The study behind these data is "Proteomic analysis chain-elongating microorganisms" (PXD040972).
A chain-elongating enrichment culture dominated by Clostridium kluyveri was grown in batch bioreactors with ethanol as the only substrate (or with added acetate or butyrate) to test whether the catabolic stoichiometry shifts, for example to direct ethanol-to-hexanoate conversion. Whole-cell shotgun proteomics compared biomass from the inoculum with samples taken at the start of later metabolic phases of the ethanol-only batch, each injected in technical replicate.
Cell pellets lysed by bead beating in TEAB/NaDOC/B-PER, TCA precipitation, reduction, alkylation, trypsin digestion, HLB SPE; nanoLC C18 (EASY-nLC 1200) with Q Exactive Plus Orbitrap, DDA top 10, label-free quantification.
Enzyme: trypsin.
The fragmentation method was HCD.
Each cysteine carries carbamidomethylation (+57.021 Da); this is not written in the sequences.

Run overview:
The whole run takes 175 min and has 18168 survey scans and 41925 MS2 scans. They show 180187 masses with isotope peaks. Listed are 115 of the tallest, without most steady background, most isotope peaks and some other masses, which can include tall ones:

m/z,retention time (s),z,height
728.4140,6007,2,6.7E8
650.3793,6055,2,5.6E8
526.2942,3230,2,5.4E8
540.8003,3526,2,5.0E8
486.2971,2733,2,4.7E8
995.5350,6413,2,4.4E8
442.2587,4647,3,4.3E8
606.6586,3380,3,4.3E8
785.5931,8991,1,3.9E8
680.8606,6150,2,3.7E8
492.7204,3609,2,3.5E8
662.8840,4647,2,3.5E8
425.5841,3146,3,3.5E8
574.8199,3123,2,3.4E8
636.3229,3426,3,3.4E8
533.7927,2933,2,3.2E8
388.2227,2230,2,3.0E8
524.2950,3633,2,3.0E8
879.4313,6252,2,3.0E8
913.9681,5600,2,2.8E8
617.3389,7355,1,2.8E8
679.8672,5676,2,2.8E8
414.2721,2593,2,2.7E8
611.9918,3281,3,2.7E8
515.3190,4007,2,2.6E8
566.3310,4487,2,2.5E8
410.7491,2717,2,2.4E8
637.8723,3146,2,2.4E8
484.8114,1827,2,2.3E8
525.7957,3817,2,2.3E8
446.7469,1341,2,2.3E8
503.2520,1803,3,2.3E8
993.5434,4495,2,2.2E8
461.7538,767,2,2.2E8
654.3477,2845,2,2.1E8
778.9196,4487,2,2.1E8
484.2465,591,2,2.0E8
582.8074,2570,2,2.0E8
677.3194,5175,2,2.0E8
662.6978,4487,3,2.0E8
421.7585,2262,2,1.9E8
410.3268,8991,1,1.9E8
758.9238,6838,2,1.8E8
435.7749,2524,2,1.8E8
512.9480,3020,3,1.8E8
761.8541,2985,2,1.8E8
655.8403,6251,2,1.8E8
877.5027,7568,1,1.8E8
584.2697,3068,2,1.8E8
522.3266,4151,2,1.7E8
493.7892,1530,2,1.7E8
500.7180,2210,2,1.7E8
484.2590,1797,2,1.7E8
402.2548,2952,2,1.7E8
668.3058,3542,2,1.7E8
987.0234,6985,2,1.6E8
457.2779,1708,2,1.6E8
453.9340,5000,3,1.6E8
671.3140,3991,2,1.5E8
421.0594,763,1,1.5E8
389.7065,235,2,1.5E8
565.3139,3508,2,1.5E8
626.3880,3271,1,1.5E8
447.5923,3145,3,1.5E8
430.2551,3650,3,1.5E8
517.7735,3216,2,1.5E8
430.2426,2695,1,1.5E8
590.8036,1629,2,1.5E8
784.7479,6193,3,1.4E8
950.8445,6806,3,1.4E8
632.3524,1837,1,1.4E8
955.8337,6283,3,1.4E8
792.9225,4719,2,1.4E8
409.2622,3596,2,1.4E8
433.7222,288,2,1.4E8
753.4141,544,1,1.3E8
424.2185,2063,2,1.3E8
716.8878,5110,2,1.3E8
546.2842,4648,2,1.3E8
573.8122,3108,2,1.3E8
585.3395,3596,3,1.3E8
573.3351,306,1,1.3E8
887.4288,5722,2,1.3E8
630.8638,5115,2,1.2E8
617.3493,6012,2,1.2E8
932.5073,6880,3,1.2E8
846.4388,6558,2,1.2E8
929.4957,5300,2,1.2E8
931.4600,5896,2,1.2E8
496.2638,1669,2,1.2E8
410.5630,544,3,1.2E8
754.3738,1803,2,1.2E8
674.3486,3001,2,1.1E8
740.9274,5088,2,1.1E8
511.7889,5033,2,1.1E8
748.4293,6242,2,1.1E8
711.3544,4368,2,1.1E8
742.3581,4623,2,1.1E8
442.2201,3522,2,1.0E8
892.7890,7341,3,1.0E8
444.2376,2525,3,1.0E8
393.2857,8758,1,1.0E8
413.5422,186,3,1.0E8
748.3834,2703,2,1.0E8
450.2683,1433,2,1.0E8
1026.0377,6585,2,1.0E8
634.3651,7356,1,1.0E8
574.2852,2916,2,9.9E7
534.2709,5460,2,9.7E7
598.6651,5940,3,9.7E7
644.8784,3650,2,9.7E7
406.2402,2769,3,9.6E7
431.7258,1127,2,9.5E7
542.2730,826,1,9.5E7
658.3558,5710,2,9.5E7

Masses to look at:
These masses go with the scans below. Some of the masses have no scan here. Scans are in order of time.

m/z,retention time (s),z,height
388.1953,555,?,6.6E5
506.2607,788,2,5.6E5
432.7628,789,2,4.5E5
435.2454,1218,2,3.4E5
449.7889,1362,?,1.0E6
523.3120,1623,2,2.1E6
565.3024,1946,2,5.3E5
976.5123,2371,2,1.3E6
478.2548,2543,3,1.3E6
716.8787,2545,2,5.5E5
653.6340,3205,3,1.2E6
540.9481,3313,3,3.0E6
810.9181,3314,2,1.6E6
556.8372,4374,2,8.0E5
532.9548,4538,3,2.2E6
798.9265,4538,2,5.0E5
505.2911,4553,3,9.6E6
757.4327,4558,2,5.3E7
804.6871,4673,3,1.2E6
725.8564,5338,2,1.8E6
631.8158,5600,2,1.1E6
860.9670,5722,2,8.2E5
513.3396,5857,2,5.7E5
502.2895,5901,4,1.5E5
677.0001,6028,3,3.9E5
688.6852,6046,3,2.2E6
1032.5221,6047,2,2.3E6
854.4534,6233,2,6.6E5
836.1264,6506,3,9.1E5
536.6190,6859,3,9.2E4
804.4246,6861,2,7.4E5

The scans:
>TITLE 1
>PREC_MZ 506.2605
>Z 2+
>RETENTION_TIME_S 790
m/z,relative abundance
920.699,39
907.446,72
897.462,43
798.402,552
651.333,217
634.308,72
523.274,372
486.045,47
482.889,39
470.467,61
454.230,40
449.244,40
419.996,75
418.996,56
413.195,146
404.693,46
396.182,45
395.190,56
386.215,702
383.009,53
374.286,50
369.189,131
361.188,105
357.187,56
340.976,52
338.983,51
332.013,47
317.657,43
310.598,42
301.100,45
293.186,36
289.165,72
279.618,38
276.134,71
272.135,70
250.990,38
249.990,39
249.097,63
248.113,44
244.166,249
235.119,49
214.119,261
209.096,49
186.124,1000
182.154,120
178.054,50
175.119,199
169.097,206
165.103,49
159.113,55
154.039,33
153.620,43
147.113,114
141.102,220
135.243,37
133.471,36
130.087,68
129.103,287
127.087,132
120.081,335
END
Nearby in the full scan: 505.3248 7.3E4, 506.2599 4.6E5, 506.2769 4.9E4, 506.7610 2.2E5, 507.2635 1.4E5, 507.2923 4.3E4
Best candidate: NVFQHPNR
How sure: 0.99
Explained peaks:
175.119  y1
289.165  y2
386.215  y3
523.274  y4
651.333  y5
798.402  y6
897.462  y7
449.244  y7 2+
214.119  b2
361.188  b3
272.135  y2-NH3
369.189  y3-NH3
634.308  y5-NH3
317.657  y5-NH3 2+
186.124  a2
235.119  internal-HP
276.134  internal-FQ
413.195  internal-FQH
120.081  imm F

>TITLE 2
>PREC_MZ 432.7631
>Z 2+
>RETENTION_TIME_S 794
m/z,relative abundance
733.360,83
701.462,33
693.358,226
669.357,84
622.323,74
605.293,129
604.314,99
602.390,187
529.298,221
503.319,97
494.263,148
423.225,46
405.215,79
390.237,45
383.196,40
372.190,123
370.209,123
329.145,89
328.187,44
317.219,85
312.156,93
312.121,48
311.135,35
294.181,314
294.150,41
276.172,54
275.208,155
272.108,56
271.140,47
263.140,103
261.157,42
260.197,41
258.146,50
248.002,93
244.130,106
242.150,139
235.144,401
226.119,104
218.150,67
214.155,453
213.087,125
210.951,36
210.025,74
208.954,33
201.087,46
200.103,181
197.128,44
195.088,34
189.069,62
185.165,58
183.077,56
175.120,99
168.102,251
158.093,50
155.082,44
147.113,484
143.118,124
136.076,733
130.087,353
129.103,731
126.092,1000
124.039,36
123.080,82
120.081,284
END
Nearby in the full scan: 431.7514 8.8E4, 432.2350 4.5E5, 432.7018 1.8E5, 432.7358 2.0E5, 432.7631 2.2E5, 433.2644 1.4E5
Best candidate: unassigned

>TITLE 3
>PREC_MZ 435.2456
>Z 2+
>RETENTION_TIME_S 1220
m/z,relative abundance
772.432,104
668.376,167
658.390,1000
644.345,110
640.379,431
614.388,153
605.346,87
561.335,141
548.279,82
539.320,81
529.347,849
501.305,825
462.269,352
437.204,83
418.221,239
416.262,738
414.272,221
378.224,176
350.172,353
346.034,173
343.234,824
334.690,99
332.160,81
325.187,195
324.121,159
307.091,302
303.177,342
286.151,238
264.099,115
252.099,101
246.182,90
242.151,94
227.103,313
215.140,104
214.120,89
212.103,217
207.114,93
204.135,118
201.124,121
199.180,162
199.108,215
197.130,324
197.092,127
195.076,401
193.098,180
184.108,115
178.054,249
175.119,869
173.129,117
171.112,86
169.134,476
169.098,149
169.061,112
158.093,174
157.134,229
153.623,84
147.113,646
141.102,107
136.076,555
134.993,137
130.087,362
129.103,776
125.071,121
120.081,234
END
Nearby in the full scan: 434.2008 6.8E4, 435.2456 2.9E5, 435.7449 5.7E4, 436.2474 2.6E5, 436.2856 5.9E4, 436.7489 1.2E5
Best candidate: NPEIIQR
How sure: 0.99
Explained peaks:
175.119  y1
303.177  y2
416.262  y3
529.347  y4
658.390  y5
378.224  y6 2+
212.103  b2
158.093  y1-NH3
286.151  y2-NH3
640.379  y5-H2O
195.076  b2-NH3
324.121  b3-NH3
437.204  b4-NH3
184.108  a2

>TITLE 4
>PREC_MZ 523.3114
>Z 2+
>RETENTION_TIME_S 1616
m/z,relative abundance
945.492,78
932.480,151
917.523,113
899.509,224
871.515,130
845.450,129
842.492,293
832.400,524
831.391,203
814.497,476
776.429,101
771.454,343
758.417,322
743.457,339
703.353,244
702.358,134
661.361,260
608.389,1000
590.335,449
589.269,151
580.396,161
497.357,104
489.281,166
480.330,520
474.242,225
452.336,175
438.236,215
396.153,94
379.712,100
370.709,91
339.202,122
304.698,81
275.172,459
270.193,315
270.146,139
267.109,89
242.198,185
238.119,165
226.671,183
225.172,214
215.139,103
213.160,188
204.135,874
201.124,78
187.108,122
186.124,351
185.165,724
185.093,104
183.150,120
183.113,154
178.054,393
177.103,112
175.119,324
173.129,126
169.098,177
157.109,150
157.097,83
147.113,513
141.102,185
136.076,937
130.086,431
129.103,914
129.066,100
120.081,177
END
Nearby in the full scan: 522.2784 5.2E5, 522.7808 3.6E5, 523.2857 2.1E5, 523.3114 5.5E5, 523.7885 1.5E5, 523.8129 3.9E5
Best candidate: RIPIQYAGK
How sure: 0.99
Explained peaks:
147.113  y1
204.135  y2
275.172  y3
438.236  y4
776.429  y7
270.193  b2
480.330  b4
608.389  b5
304.698  b5 2+
771.454  b6
842.492  b7
899.509  b8
129.103  y1-H2O
130.086  y1-NH3
186.124  y2-H2O
187.108  y2-NH3
242.198  a2
452.336  a4
580.396  a5
743.457  a6
814.497  a7
871.515  a8
339.202  internal-PIQ
136.076  imm Y
Further peaks fit a co-eluting peptide: VIEIDNQGR [z=2] - y1 175.119, b2 213.160, y4 474.242, y5 589.269, y6 702.358, y7 831.391

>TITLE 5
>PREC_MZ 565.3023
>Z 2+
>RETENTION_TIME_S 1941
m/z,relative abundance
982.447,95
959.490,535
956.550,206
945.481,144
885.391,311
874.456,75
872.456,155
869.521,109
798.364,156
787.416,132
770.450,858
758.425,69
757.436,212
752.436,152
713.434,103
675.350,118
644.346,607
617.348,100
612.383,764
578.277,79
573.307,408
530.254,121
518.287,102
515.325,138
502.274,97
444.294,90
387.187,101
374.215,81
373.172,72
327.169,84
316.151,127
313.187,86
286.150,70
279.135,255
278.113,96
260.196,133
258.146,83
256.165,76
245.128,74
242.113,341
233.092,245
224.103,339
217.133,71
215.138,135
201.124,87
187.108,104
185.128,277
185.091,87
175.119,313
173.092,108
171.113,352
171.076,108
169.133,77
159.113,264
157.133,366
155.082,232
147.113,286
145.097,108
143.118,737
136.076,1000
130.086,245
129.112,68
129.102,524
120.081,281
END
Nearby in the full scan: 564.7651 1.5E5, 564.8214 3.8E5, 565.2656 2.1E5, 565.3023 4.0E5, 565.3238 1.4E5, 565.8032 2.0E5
Best candidate: AVSDLAAQAQR
How sure: 0.99
Explained peaks:
175.119  y1
374.215  y3
502.274  y4
573.307  y5
644.346  y6
757.436  y7
872.456  y8
959.490  y9
171.113  b2
258.146  b3
373.172  b4
286.150  y2-NH3
143.118  a2
256.165  internal-LAA
316.151  internal-SDL
387.187  internal-SDLA

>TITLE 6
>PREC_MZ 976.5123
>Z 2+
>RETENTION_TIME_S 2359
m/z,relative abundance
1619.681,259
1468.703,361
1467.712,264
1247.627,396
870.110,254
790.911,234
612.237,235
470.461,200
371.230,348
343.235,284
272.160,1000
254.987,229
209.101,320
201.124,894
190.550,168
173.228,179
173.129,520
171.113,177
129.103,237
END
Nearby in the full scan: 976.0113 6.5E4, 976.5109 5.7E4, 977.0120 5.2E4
Best candidate: TVAVLGYGSQGHAHAQNLK via the M+1 peak
How sure: 0.90
Explained peaks:
1247.627  y12
1467.712  y14
201.124  b2
272.160  b3
371.230  b4
129.103  y1-H2O
173.129  a2
343.235  a4
171.113  internal-VA
1468.703  y14 isotope

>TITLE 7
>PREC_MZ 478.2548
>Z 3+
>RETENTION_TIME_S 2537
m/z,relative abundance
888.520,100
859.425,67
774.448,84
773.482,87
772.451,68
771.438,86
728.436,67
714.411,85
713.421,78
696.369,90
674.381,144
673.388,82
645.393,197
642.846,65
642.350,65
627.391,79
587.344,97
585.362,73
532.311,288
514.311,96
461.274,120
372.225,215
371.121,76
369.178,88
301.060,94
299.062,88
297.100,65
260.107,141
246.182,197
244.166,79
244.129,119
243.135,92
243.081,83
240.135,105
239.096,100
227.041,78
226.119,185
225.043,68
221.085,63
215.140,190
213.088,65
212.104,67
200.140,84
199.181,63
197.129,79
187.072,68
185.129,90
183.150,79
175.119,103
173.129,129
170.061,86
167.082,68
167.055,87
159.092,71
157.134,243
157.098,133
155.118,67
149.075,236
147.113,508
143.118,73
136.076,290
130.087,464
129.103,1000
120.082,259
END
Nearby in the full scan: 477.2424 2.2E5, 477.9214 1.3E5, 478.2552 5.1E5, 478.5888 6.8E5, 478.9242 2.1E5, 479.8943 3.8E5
Best candidate: MQEGVDKLANTVK
How sure: 0.99
Explained peaks:
147.113  y1
246.182  y2
461.274  y4
532.311  y5
645.393  y6
888.520  y8
260.107  b2
129.103  y1-H2O
130.087  y1-NH3
642.350  y12-H2O 2+
642.846  y12-NH3 2+
243.081  b2-NH3

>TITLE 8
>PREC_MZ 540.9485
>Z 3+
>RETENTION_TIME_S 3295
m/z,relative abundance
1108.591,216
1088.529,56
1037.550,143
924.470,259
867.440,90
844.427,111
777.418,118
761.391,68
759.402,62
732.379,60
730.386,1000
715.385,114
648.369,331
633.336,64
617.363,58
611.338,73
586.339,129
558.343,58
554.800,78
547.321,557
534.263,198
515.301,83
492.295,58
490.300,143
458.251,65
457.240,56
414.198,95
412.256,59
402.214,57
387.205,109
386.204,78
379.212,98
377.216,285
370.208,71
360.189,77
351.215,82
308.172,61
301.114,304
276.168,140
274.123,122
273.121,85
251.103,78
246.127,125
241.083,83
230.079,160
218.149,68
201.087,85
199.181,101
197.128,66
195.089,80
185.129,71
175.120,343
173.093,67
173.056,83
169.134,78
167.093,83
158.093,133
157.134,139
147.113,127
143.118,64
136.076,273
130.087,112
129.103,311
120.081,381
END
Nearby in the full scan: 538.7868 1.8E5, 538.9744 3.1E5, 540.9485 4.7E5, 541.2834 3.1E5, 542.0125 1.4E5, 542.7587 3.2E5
Best candidate: KCLIAEEETGLTTR
How sure: 0.99
Explained peaks:
175.120  y1
276.168  y2
377.216  y3
490.300  y4
547.321  y5
648.369  y6
777.418  y7
402.214  b3
515.301  b4
586.339  b5
715.385  b6
844.427  b7
158.093  y1-NH3
360.189  y3-NH3
759.402  y7-H2O
1088.529  y10-H2O
558.343  a5
387.205  internal-CLI

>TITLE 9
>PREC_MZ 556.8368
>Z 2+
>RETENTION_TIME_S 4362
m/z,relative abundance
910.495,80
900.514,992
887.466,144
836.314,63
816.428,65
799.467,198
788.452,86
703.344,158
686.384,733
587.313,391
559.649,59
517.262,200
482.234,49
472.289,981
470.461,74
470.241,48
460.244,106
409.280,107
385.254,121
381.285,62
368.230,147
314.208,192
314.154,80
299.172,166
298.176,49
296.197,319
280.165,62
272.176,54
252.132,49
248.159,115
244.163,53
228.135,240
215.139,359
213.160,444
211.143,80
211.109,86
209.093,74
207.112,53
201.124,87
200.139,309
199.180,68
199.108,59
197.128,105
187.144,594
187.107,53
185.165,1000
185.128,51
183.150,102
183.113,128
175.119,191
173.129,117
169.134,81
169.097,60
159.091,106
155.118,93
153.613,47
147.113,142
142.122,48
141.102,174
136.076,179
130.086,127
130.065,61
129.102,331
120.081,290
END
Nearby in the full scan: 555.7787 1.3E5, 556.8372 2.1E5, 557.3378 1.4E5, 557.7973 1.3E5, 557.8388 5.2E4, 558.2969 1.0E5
Best candidate: VITIVDSPLR
How sure: 0.99
Explained peaks:
175.119  y1
385.254  y3
472.289  y4
587.313  y5
686.384  y6
799.467  y7
900.514  y8
213.160  b2
314.208  b3
368.230  y3-NH3
296.197  b3-H2O
409.280  b4-H2O
185.165  a2
183.150  internal-PL-CO
187.144  internal-IT-CO
197.128  internal-IT-H2O
211.143  internal-PL
215.139  internal-IT
280.165  internal-SPL-H2O
298.176  internal-SPL

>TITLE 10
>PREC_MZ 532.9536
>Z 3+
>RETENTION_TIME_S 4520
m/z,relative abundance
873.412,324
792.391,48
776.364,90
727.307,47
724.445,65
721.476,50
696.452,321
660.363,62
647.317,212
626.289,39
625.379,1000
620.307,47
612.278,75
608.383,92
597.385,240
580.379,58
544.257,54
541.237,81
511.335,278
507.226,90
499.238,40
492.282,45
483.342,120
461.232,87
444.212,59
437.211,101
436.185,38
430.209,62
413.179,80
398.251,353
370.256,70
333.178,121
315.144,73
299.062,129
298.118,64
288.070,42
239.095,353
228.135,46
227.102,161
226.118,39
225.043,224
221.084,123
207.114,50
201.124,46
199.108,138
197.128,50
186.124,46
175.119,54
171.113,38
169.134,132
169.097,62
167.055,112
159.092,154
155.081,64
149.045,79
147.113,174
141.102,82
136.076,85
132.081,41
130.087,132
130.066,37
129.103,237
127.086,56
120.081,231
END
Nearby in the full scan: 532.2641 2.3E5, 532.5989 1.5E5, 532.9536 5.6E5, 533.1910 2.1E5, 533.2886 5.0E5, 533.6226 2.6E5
Best candidate: RGIAINVPEWQADK
How sure: 0.99
Explained peaks:
147.113  y1
333.178  y3
461.232  y4
647.317  y5
776.364  y6
873.412  y7
437.211  y7 2+
398.251  b4
511.335  b5
625.379  b6
724.445  b7
129.103  y1-H2O
130.087  y1-NH3
444.212  y4-NH3
370.256  a4
483.342  a5
597.385  a6
696.452  a7
169.134  internal-VP-CO
171.113  internal-GI
197.128  internal-VP
199.108  internal-PE-CO
227.102  internal-PE
228.135  internal-IN
315.144  internal-WQ
612.278  internal-PEWQA
727.307  internal-PEWQAD
159.092  imm W

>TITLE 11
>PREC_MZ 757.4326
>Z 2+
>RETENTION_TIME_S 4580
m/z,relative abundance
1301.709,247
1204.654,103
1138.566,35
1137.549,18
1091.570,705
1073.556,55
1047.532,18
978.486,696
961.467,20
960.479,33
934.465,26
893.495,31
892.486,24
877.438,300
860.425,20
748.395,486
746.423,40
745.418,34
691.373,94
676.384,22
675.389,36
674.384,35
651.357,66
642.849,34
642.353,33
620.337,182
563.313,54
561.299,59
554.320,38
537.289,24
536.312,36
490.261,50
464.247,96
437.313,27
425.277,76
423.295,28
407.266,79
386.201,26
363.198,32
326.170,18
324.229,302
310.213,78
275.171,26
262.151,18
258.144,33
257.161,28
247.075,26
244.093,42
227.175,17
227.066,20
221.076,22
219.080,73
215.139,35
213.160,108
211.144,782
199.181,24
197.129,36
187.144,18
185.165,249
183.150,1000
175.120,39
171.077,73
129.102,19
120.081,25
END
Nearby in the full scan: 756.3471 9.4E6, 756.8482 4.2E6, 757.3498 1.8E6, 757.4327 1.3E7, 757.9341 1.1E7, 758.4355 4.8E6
Best candidate: IVPILTEGAGVTTSR
How sure: 0.99
Explained peaks:
175.120  y1
262.151  y2
363.198  y3
464.247  y4
563.313  y5
620.337  y6
691.373  y7
748.395  y8
877.438  y9
978.486  y10
1091.570  y11
1204.654  y12
1301.709  y13
651.357  y13 2+
213.160  b2
310.213  b3
423.295  b4
960.479  y10-H2O
961.467  y10-NH3
1073.556  y11-H2O
537.289  y11-H2O 2+
642.353  y13-H2O 2+
642.849  y13-NH3 2+
185.165  a2
183.150  internal-PI-CO
187.144  internal-LT-CO
197.129  internal-VP
199.181  internal-IL-CO
211.144  internal-PI
215.139  internal-LT
227.175  internal-IL
258.144  internal-GVT
324.229  internal-PIL
425.277  internal-PILT
554.320  internal-PILTE
Further peaks fit a co-eluting peptide: DMQDEFALASQQK [z=2] - b2 247.075, y2 275.171, y4 490.261, y5 561.299, y6 674.384, y7 745.418, y8 892.486

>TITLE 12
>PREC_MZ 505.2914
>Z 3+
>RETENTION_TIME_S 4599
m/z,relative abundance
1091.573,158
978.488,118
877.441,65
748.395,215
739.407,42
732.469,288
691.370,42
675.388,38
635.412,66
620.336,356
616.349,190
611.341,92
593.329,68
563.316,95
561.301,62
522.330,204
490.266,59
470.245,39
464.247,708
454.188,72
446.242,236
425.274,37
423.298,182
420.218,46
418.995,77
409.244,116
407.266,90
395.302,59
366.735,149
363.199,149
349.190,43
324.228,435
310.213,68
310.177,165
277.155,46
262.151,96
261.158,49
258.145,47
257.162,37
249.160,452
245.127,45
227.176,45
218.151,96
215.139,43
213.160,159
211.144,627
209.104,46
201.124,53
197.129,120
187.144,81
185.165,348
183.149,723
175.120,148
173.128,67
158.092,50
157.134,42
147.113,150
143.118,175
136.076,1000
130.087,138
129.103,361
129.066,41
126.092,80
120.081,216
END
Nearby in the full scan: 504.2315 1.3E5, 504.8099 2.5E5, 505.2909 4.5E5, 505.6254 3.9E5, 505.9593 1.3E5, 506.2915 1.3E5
Same neutral mass as scan 11, in a different charge state and at about the same time. Recurring here: scan 11's y4, y5, y6, y7, y8, y9, y10 and y11.
Best candidate: IVPILTEGAGVTTSR
How sure: 0.99
Explained peaks:
175.120  y1
262.151  y2
363.199  y3
464.247  y4
563.316  y5
620.336  y6
691.370  y7
748.395  y8
877.441  y9
978.488  y10
1091.573  y11
213.160  b2
310.213  b3
423.298  b4
158.092  y1-NH3
245.127  y2-NH3
446.242  y4-H2O
185.165  a2
395.302  a4
258.145  internal-GVT
324.228  internal-PIL
425.274  internal-PILT
611.341  internal-PILTEG

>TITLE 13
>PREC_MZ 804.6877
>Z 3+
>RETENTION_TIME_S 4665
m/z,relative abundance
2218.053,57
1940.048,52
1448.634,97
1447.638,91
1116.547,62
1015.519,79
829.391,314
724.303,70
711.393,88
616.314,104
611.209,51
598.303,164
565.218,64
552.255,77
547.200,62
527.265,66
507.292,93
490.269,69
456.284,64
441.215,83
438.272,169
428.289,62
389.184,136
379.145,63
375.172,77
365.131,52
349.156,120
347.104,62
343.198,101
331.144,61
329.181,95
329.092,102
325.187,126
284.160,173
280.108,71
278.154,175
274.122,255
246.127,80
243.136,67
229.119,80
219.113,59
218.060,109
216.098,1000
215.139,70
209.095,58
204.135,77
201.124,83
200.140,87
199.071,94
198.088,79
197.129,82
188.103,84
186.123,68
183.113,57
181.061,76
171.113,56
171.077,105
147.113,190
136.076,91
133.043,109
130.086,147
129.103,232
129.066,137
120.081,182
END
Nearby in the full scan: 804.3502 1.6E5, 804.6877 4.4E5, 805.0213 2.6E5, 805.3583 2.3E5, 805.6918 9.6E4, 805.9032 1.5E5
Best candidate: TNIEGCFAAGDCTGKPYQYMK via the M+1 peak
How sure: 0.90
Explained peaks:
147.113  y1
278.154  y2
441.215  y3
829.391  y6
1447.638  y12
216.098  b2
329.181  b3
129.103  y1-H2O
130.086  y1-NH3
198.088  b2-H2O
199.071  b2-NH3
188.103  a2
329.092  internal-EGC-H2O
347.104  internal-EGC
379.145  internal-CFA
389.184  internal-PYQ
120.081  imm F
133.043  imm C(cam)
136.076  imm Y
1448.634  y12 isotope

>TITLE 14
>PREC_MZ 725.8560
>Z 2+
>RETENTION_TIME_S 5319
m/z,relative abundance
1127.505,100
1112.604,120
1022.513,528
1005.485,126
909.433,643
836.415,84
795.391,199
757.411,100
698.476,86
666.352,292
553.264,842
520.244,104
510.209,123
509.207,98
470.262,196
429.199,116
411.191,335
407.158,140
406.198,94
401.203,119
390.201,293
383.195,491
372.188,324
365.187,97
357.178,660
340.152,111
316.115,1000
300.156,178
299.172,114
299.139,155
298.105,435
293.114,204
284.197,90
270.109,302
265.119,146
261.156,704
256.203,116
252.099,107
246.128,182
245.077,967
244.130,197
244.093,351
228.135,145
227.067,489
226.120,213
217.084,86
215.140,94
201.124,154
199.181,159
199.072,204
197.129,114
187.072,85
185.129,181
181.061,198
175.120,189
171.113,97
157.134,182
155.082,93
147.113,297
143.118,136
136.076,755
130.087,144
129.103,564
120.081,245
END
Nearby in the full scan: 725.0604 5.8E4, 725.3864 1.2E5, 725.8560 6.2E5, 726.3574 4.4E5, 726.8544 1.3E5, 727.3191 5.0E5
Best candidate: EDALLNEIYENK
How sure: 0.99
Explained peaks:
147.113  y1
261.156  y2
390.201  y3
553.264  y4
666.352  y5
795.391  y6
909.433  y7
1022.513  y8
245.077  b2
316.115  b3
429.199  b4
129.103  y1-H2O
130.087  y1-NH3
244.130  y2-NH3
372.188  y3-H2O
1005.485  y8-NH3
227.067  b2-H2O
298.105  b3-H2O
411.191  b4-H2O
217.084  a2
401.203  a4
157.134  internal-AL-CO
185.129  internal-AL
187.072  internal-DA
228.135  internal-LN
244.093  internal-NE
265.119  internal-YE-CO
293.114  internal-YE
300.156  internal-DAL
357.178  internal-LNE
406.198  internal-EIY
407.158  internal-YEN
470.262  internal-LLNE
520.244  internal-NEIY
136.076  imm Y

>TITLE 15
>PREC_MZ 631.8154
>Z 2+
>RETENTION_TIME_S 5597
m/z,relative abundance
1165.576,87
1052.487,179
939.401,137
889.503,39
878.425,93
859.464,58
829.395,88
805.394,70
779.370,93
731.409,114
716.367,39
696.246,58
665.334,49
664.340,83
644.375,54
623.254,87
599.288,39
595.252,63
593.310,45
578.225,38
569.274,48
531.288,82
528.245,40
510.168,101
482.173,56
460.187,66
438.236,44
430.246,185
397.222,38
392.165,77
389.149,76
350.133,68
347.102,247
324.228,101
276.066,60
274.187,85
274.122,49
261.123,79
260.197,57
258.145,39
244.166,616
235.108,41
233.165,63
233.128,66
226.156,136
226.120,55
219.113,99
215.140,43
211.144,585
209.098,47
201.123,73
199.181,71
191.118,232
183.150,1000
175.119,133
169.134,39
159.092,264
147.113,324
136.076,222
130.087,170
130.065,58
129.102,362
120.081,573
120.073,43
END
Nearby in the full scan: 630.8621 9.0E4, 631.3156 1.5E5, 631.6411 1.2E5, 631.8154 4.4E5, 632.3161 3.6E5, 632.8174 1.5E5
Best candidate: PLLCDAYWPK
How sure: 0.99
Explained peaks:
147.113  y1
244.166  y2
430.246  y3
593.310  y4
664.340  y5
779.370  y6
939.401  y7
1052.487  y8
1165.576  y9
211.144  b2
324.228  b3
599.288  b5
129.102  y1-H2O
130.087  y1-NH3
226.156  y2-H2O
183.150  a2
235.108  internal-AY
274.122  internal-LC
276.066  internal-CD
347.102  internal-CDA
350.133  internal-DAY
389.149  internal-LCD
460.187  internal-LCDA
510.168  internal-CDAY
136.076  imm Y
159.092  imm W

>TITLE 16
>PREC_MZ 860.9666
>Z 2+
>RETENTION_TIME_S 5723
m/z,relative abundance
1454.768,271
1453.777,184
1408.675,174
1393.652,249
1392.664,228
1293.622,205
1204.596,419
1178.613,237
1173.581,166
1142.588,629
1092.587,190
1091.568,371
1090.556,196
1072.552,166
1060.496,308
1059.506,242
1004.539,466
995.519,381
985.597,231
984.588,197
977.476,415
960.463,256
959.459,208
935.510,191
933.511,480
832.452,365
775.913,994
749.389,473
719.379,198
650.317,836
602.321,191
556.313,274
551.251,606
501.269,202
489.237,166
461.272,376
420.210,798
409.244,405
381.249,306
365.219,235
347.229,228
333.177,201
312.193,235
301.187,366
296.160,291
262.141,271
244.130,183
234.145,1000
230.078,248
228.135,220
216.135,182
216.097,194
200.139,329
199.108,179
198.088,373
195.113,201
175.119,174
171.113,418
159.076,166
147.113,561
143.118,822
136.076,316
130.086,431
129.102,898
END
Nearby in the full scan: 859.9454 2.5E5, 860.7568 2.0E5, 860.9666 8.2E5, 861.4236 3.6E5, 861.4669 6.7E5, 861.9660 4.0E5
Best candidate: VAPPTIFYGNSINISK
How sure: 0.99
Explained peaks:
147.113  y1
234.145  y2
347.229  y3
461.272  y4
832.452  y8
995.519  y9
1142.588  y10
1453.777  y13
775.913  y14 2+
171.113  b2
365.219  b4
129.102  y1-H2O
130.086  y1-NH3
216.135  y2-H2O
143.118  a2
296.160  internal-PPT
312.193  internal-PTI
409.244  internal-PPTI
556.313  internal-PPTIF
719.379  internal-PPTIFY
136.076  imm Y

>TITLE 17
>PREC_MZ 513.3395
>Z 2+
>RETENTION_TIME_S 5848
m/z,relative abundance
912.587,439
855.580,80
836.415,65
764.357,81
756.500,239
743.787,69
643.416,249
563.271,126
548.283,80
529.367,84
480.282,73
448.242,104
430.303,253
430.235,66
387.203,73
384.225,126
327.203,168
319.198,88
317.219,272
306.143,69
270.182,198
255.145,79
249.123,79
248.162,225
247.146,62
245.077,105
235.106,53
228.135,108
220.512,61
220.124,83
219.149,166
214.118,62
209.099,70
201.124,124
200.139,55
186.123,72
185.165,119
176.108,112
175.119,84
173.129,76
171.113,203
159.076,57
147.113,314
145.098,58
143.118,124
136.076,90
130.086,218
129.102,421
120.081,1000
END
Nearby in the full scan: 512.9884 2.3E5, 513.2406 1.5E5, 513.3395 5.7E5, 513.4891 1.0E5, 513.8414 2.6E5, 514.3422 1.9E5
Best candidate: IGVINVLGLK
How sure: 0.99
Explained peaks:
147.113  y1
317.219  y3
430.303  y4
529.367  y5
643.416  y6
756.500  y7
912.587  y9
171.113  b2
270.182  b3
129.102  y1-H2O
130.086  y1-NH3
480.282  b5-NH3
143.118  a2
327.203  internal-VIN
384.225  internal-GVIN

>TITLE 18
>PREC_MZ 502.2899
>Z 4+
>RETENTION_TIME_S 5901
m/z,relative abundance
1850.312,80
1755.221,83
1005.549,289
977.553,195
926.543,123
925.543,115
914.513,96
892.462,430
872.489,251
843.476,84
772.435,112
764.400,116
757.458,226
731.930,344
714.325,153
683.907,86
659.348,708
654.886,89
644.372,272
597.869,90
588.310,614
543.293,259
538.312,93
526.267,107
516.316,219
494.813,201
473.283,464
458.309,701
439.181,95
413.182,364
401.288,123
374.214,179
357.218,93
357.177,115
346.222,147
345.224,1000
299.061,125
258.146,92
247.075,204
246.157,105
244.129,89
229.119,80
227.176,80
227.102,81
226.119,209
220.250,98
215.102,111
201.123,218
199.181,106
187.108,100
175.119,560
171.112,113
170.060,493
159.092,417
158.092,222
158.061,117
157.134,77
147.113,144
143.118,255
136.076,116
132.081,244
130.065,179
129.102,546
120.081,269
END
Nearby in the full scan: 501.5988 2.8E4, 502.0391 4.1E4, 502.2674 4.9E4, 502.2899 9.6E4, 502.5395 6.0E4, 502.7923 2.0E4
Best candidate: WDKLPGNLRPEAGLLGIR via the M+1 peak
How sure: 0.90
Explained peaks:
175.119  y1
345.224  y3
458.309  y4
925.543  y9
597.869  y11 2+
654.886  y12 2+
731.930  y14 2+
543.293  b4
158.092  y1-NH3
413.182  b3-NH3
526.267  b4-NH3
538.312  internal-PGNLR
159.092  imm W
926.543  y9 isotope

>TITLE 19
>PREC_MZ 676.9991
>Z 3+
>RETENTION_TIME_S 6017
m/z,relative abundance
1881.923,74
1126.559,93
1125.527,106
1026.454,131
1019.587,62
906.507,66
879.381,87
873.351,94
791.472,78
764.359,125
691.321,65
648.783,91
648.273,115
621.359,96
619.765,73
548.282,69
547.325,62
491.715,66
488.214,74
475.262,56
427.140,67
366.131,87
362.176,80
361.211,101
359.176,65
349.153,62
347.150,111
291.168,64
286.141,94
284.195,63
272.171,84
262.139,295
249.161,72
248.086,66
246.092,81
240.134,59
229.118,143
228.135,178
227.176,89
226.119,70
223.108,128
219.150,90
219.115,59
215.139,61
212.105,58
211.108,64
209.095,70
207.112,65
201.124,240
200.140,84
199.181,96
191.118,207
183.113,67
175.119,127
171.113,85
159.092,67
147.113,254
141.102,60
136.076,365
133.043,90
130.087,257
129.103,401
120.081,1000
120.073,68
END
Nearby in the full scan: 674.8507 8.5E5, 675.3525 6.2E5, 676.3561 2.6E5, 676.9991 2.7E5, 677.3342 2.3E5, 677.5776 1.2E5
Best candidate: AFCHEIDHLDGILFVDK
How sure: 0.99
Explained peaks:
147.113  y1
262.139  y2
361.211  y3
621.359  y5
791.472  y7
906.507  y8
1019.587  y9
219.115  b2
873.351  b7
619.765  b10 2+
648.273  b11 2+
129.103  y1-H2O
130.087  y1-NH3
191.118  a2
284.195  internal-GIL
286.141  internal-LDG
427.140  internal-CHE
120.081  imm F
133.043  imm C(cam)

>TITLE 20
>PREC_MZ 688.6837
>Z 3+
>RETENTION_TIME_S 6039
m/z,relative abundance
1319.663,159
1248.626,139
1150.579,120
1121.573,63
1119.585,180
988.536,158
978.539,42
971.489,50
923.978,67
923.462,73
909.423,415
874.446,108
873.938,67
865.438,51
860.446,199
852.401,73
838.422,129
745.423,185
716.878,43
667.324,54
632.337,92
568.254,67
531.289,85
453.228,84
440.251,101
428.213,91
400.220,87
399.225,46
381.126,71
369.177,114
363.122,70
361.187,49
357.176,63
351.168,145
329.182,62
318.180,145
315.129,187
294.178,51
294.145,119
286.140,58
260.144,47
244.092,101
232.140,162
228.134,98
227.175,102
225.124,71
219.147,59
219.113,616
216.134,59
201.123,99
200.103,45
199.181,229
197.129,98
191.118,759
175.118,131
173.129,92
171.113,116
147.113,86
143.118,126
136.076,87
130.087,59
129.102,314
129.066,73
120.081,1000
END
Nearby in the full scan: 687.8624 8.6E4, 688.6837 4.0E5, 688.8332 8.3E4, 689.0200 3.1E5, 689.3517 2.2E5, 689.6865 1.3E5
Best candidate: AFVAGADIAEMKDLTAVEGR
How sure: 0.99
Explained peaks:
175.118  y1
232.140  y2
361.187  y3
531.289  y5
632.337  y6
745.423  y7
860.446  y8
988.536  y9
1119.585  y10
1248.626  y11
1319.663  y12
716.878  y13 2+
838.422  y16 2+
873.938  y17 2+
923.462  y18 2+
219.113  b2
318.180  b3
191.118  a2
129.066  internal-AG
143.118  internal-VA-CO
171.113  internal-VA
200.103  internal-AGA
228.134  internal-VAG
244.092  internal-GAD
260.144  internal-MK
286.140  internal-VEG
315.129  internal-AGAD
357.176  internal-GADI
120.081  imm F
874.446  y17 2+ isotope

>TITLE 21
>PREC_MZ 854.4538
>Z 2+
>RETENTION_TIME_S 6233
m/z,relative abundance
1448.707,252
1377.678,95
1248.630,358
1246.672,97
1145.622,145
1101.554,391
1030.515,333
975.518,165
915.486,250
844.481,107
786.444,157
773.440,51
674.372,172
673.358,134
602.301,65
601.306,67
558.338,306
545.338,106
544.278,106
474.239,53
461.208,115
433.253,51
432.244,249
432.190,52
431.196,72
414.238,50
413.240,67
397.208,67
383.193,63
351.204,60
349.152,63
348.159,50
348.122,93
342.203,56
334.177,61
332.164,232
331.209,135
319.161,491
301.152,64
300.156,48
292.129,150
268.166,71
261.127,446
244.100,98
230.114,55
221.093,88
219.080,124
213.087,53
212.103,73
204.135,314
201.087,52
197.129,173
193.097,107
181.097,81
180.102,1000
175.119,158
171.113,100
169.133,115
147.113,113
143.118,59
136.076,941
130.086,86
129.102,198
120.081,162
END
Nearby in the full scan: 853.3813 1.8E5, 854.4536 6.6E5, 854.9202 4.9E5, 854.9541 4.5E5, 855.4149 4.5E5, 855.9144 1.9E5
Best candidate: LGYQTGLMAVEIIN(deam)GK
How sure: 0.99
Explained peaks:
147.113  y1
204.135  y2
319.161  y3
432.244  y4
674.372  y6
773.440  y7
844.481  y8
975.518  y9
1145.622  y11
1246.672  y12
171.113  b2
334.177  b3
129.102  y1-H2O
130.086  y1-NH3
301.152  y3-H2O
414.238  y4-H2O
143.118  a2
300.156  internal-AVE
342.203  internal-VEI
349.152  internal-GYQ
413.240  internal-AVEI
431.196  internal-MAVE
136.076  imm Y

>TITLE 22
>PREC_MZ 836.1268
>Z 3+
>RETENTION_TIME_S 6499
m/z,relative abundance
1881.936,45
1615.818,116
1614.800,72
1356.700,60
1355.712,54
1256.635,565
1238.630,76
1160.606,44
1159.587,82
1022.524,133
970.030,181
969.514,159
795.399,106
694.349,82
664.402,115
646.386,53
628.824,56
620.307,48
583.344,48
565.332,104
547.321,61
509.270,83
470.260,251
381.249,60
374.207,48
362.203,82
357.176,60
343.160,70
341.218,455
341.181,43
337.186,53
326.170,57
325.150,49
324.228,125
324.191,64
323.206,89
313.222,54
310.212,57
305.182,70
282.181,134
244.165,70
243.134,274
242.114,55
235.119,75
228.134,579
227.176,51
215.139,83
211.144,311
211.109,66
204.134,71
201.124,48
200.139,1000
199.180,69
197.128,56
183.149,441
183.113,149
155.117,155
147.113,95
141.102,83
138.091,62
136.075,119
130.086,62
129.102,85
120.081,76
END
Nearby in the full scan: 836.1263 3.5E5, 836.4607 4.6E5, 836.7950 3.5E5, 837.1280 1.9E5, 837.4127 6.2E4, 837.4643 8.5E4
Best candidate: NLIEVPIIGTTVPHNITGQFGTGK
How sure: 0.99
Explained peaks:
147.113  y1
204.134  y2
305.182  y3
362.203  y4
509.270  y5
694.349  y7
795.399  y8
1022.524  y10
1159.587  y11
1256.635  y12
628.824  y12 2+
1355.712  y13
228.134  b2
341.218  b3
470.260  b4
129.102  y1-H2O
130.086  y1-NH3
620.307  y6-NH3
1238.630  y12-H2O
211.109  b2-NH3
323.206  b3-H2O
324.191  b3-NH3
200.139  a2
313.222  a3
183.113  internal-TV-H2O
183.149  internal-PI-CO
197.128  internal-VP
199.180  internal-LI-CO
201.124  internal-TV
211.144  internal-PI
215.139  internal-IT
227.176  internal-LI
235.119  internal-PH
243.134  internal-IE
310.212  internal-VPI
324.228  internal-PII
326.170  internal-EVP
381.249  internal-PIIG
583.344  internal-PIIGTT
120.081  imm F

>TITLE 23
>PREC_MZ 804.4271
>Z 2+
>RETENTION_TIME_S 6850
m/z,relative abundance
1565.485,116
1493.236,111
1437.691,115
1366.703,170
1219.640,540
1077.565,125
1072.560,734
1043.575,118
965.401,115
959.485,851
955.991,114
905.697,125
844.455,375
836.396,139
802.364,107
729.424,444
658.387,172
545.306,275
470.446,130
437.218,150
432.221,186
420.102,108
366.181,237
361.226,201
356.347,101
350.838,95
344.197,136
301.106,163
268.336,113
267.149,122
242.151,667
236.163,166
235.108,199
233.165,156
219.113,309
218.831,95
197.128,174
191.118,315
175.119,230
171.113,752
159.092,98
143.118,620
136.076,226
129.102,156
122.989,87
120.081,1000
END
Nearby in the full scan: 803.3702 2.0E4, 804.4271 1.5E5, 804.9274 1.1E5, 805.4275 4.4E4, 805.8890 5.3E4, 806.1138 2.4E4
Best candidate: AVAFFIDDALLAGER
How sure: 0.99
Explained peaks:
175.119  y1
432.221  y4
545.306  y5
658.387  y6
729.424  y7
844.455  y8
959.485  y9
1072.560  y10
1219.640  y11
1366.703  y12
171.113  b2
242.151  b3
143.118  a2
191.118  internal-AF-CO
219.113  internal-AF
366.181  internal-AFF
120.081  imm F

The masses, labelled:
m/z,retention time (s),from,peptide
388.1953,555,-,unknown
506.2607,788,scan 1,NVFQHPNR
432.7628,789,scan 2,unknown
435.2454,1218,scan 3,NPEIIQR
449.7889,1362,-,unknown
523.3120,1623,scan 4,RIPIQYAGK
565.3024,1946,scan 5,AVSDLAAQAQR
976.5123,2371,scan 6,TVAVLGYGSQGHAHAQNLK via the M+1 peak
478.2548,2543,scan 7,MQEGVDKLANTVK
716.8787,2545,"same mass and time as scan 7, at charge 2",MQEGVDKLANTVK
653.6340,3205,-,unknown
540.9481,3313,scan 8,KCLIAEEETGLTTR
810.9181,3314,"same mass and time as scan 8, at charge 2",KCLIAEEETGLTTR
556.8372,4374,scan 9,VITIVDSPLR
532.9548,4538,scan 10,RGIAINVPEWQADK
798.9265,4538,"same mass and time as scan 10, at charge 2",RGIAINVPEWQADK
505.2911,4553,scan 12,IVPILTEGAGVTTSR
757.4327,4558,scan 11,IVPILTEGAGVTTSR
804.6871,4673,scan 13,TNIEGCFAAGDCTGKPYQYMK via the M+1 peak
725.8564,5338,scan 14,EDALLNEIYENK
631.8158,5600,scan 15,PLLCDAYWPK
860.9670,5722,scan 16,VAPPTIFYGNSINISK
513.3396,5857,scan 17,IGVINVLGLK
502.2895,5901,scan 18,WDKLPGNLRPEAGLLGIR via the M+1 peak
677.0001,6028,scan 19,AFCHEIDHLDGILFVDK
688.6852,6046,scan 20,AFVAGADIAEMKDLTAVEGR
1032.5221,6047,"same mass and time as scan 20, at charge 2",AFVAGADIAEMKDLTAVEGR
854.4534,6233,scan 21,LGYQTGLMAVEIIN(deam)GK
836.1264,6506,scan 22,NLIEVPIIGTTVPHNITGQFGTGK
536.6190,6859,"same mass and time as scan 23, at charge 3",AVAFFIDDALLAGER
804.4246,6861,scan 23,AVAFFIDDALLAGER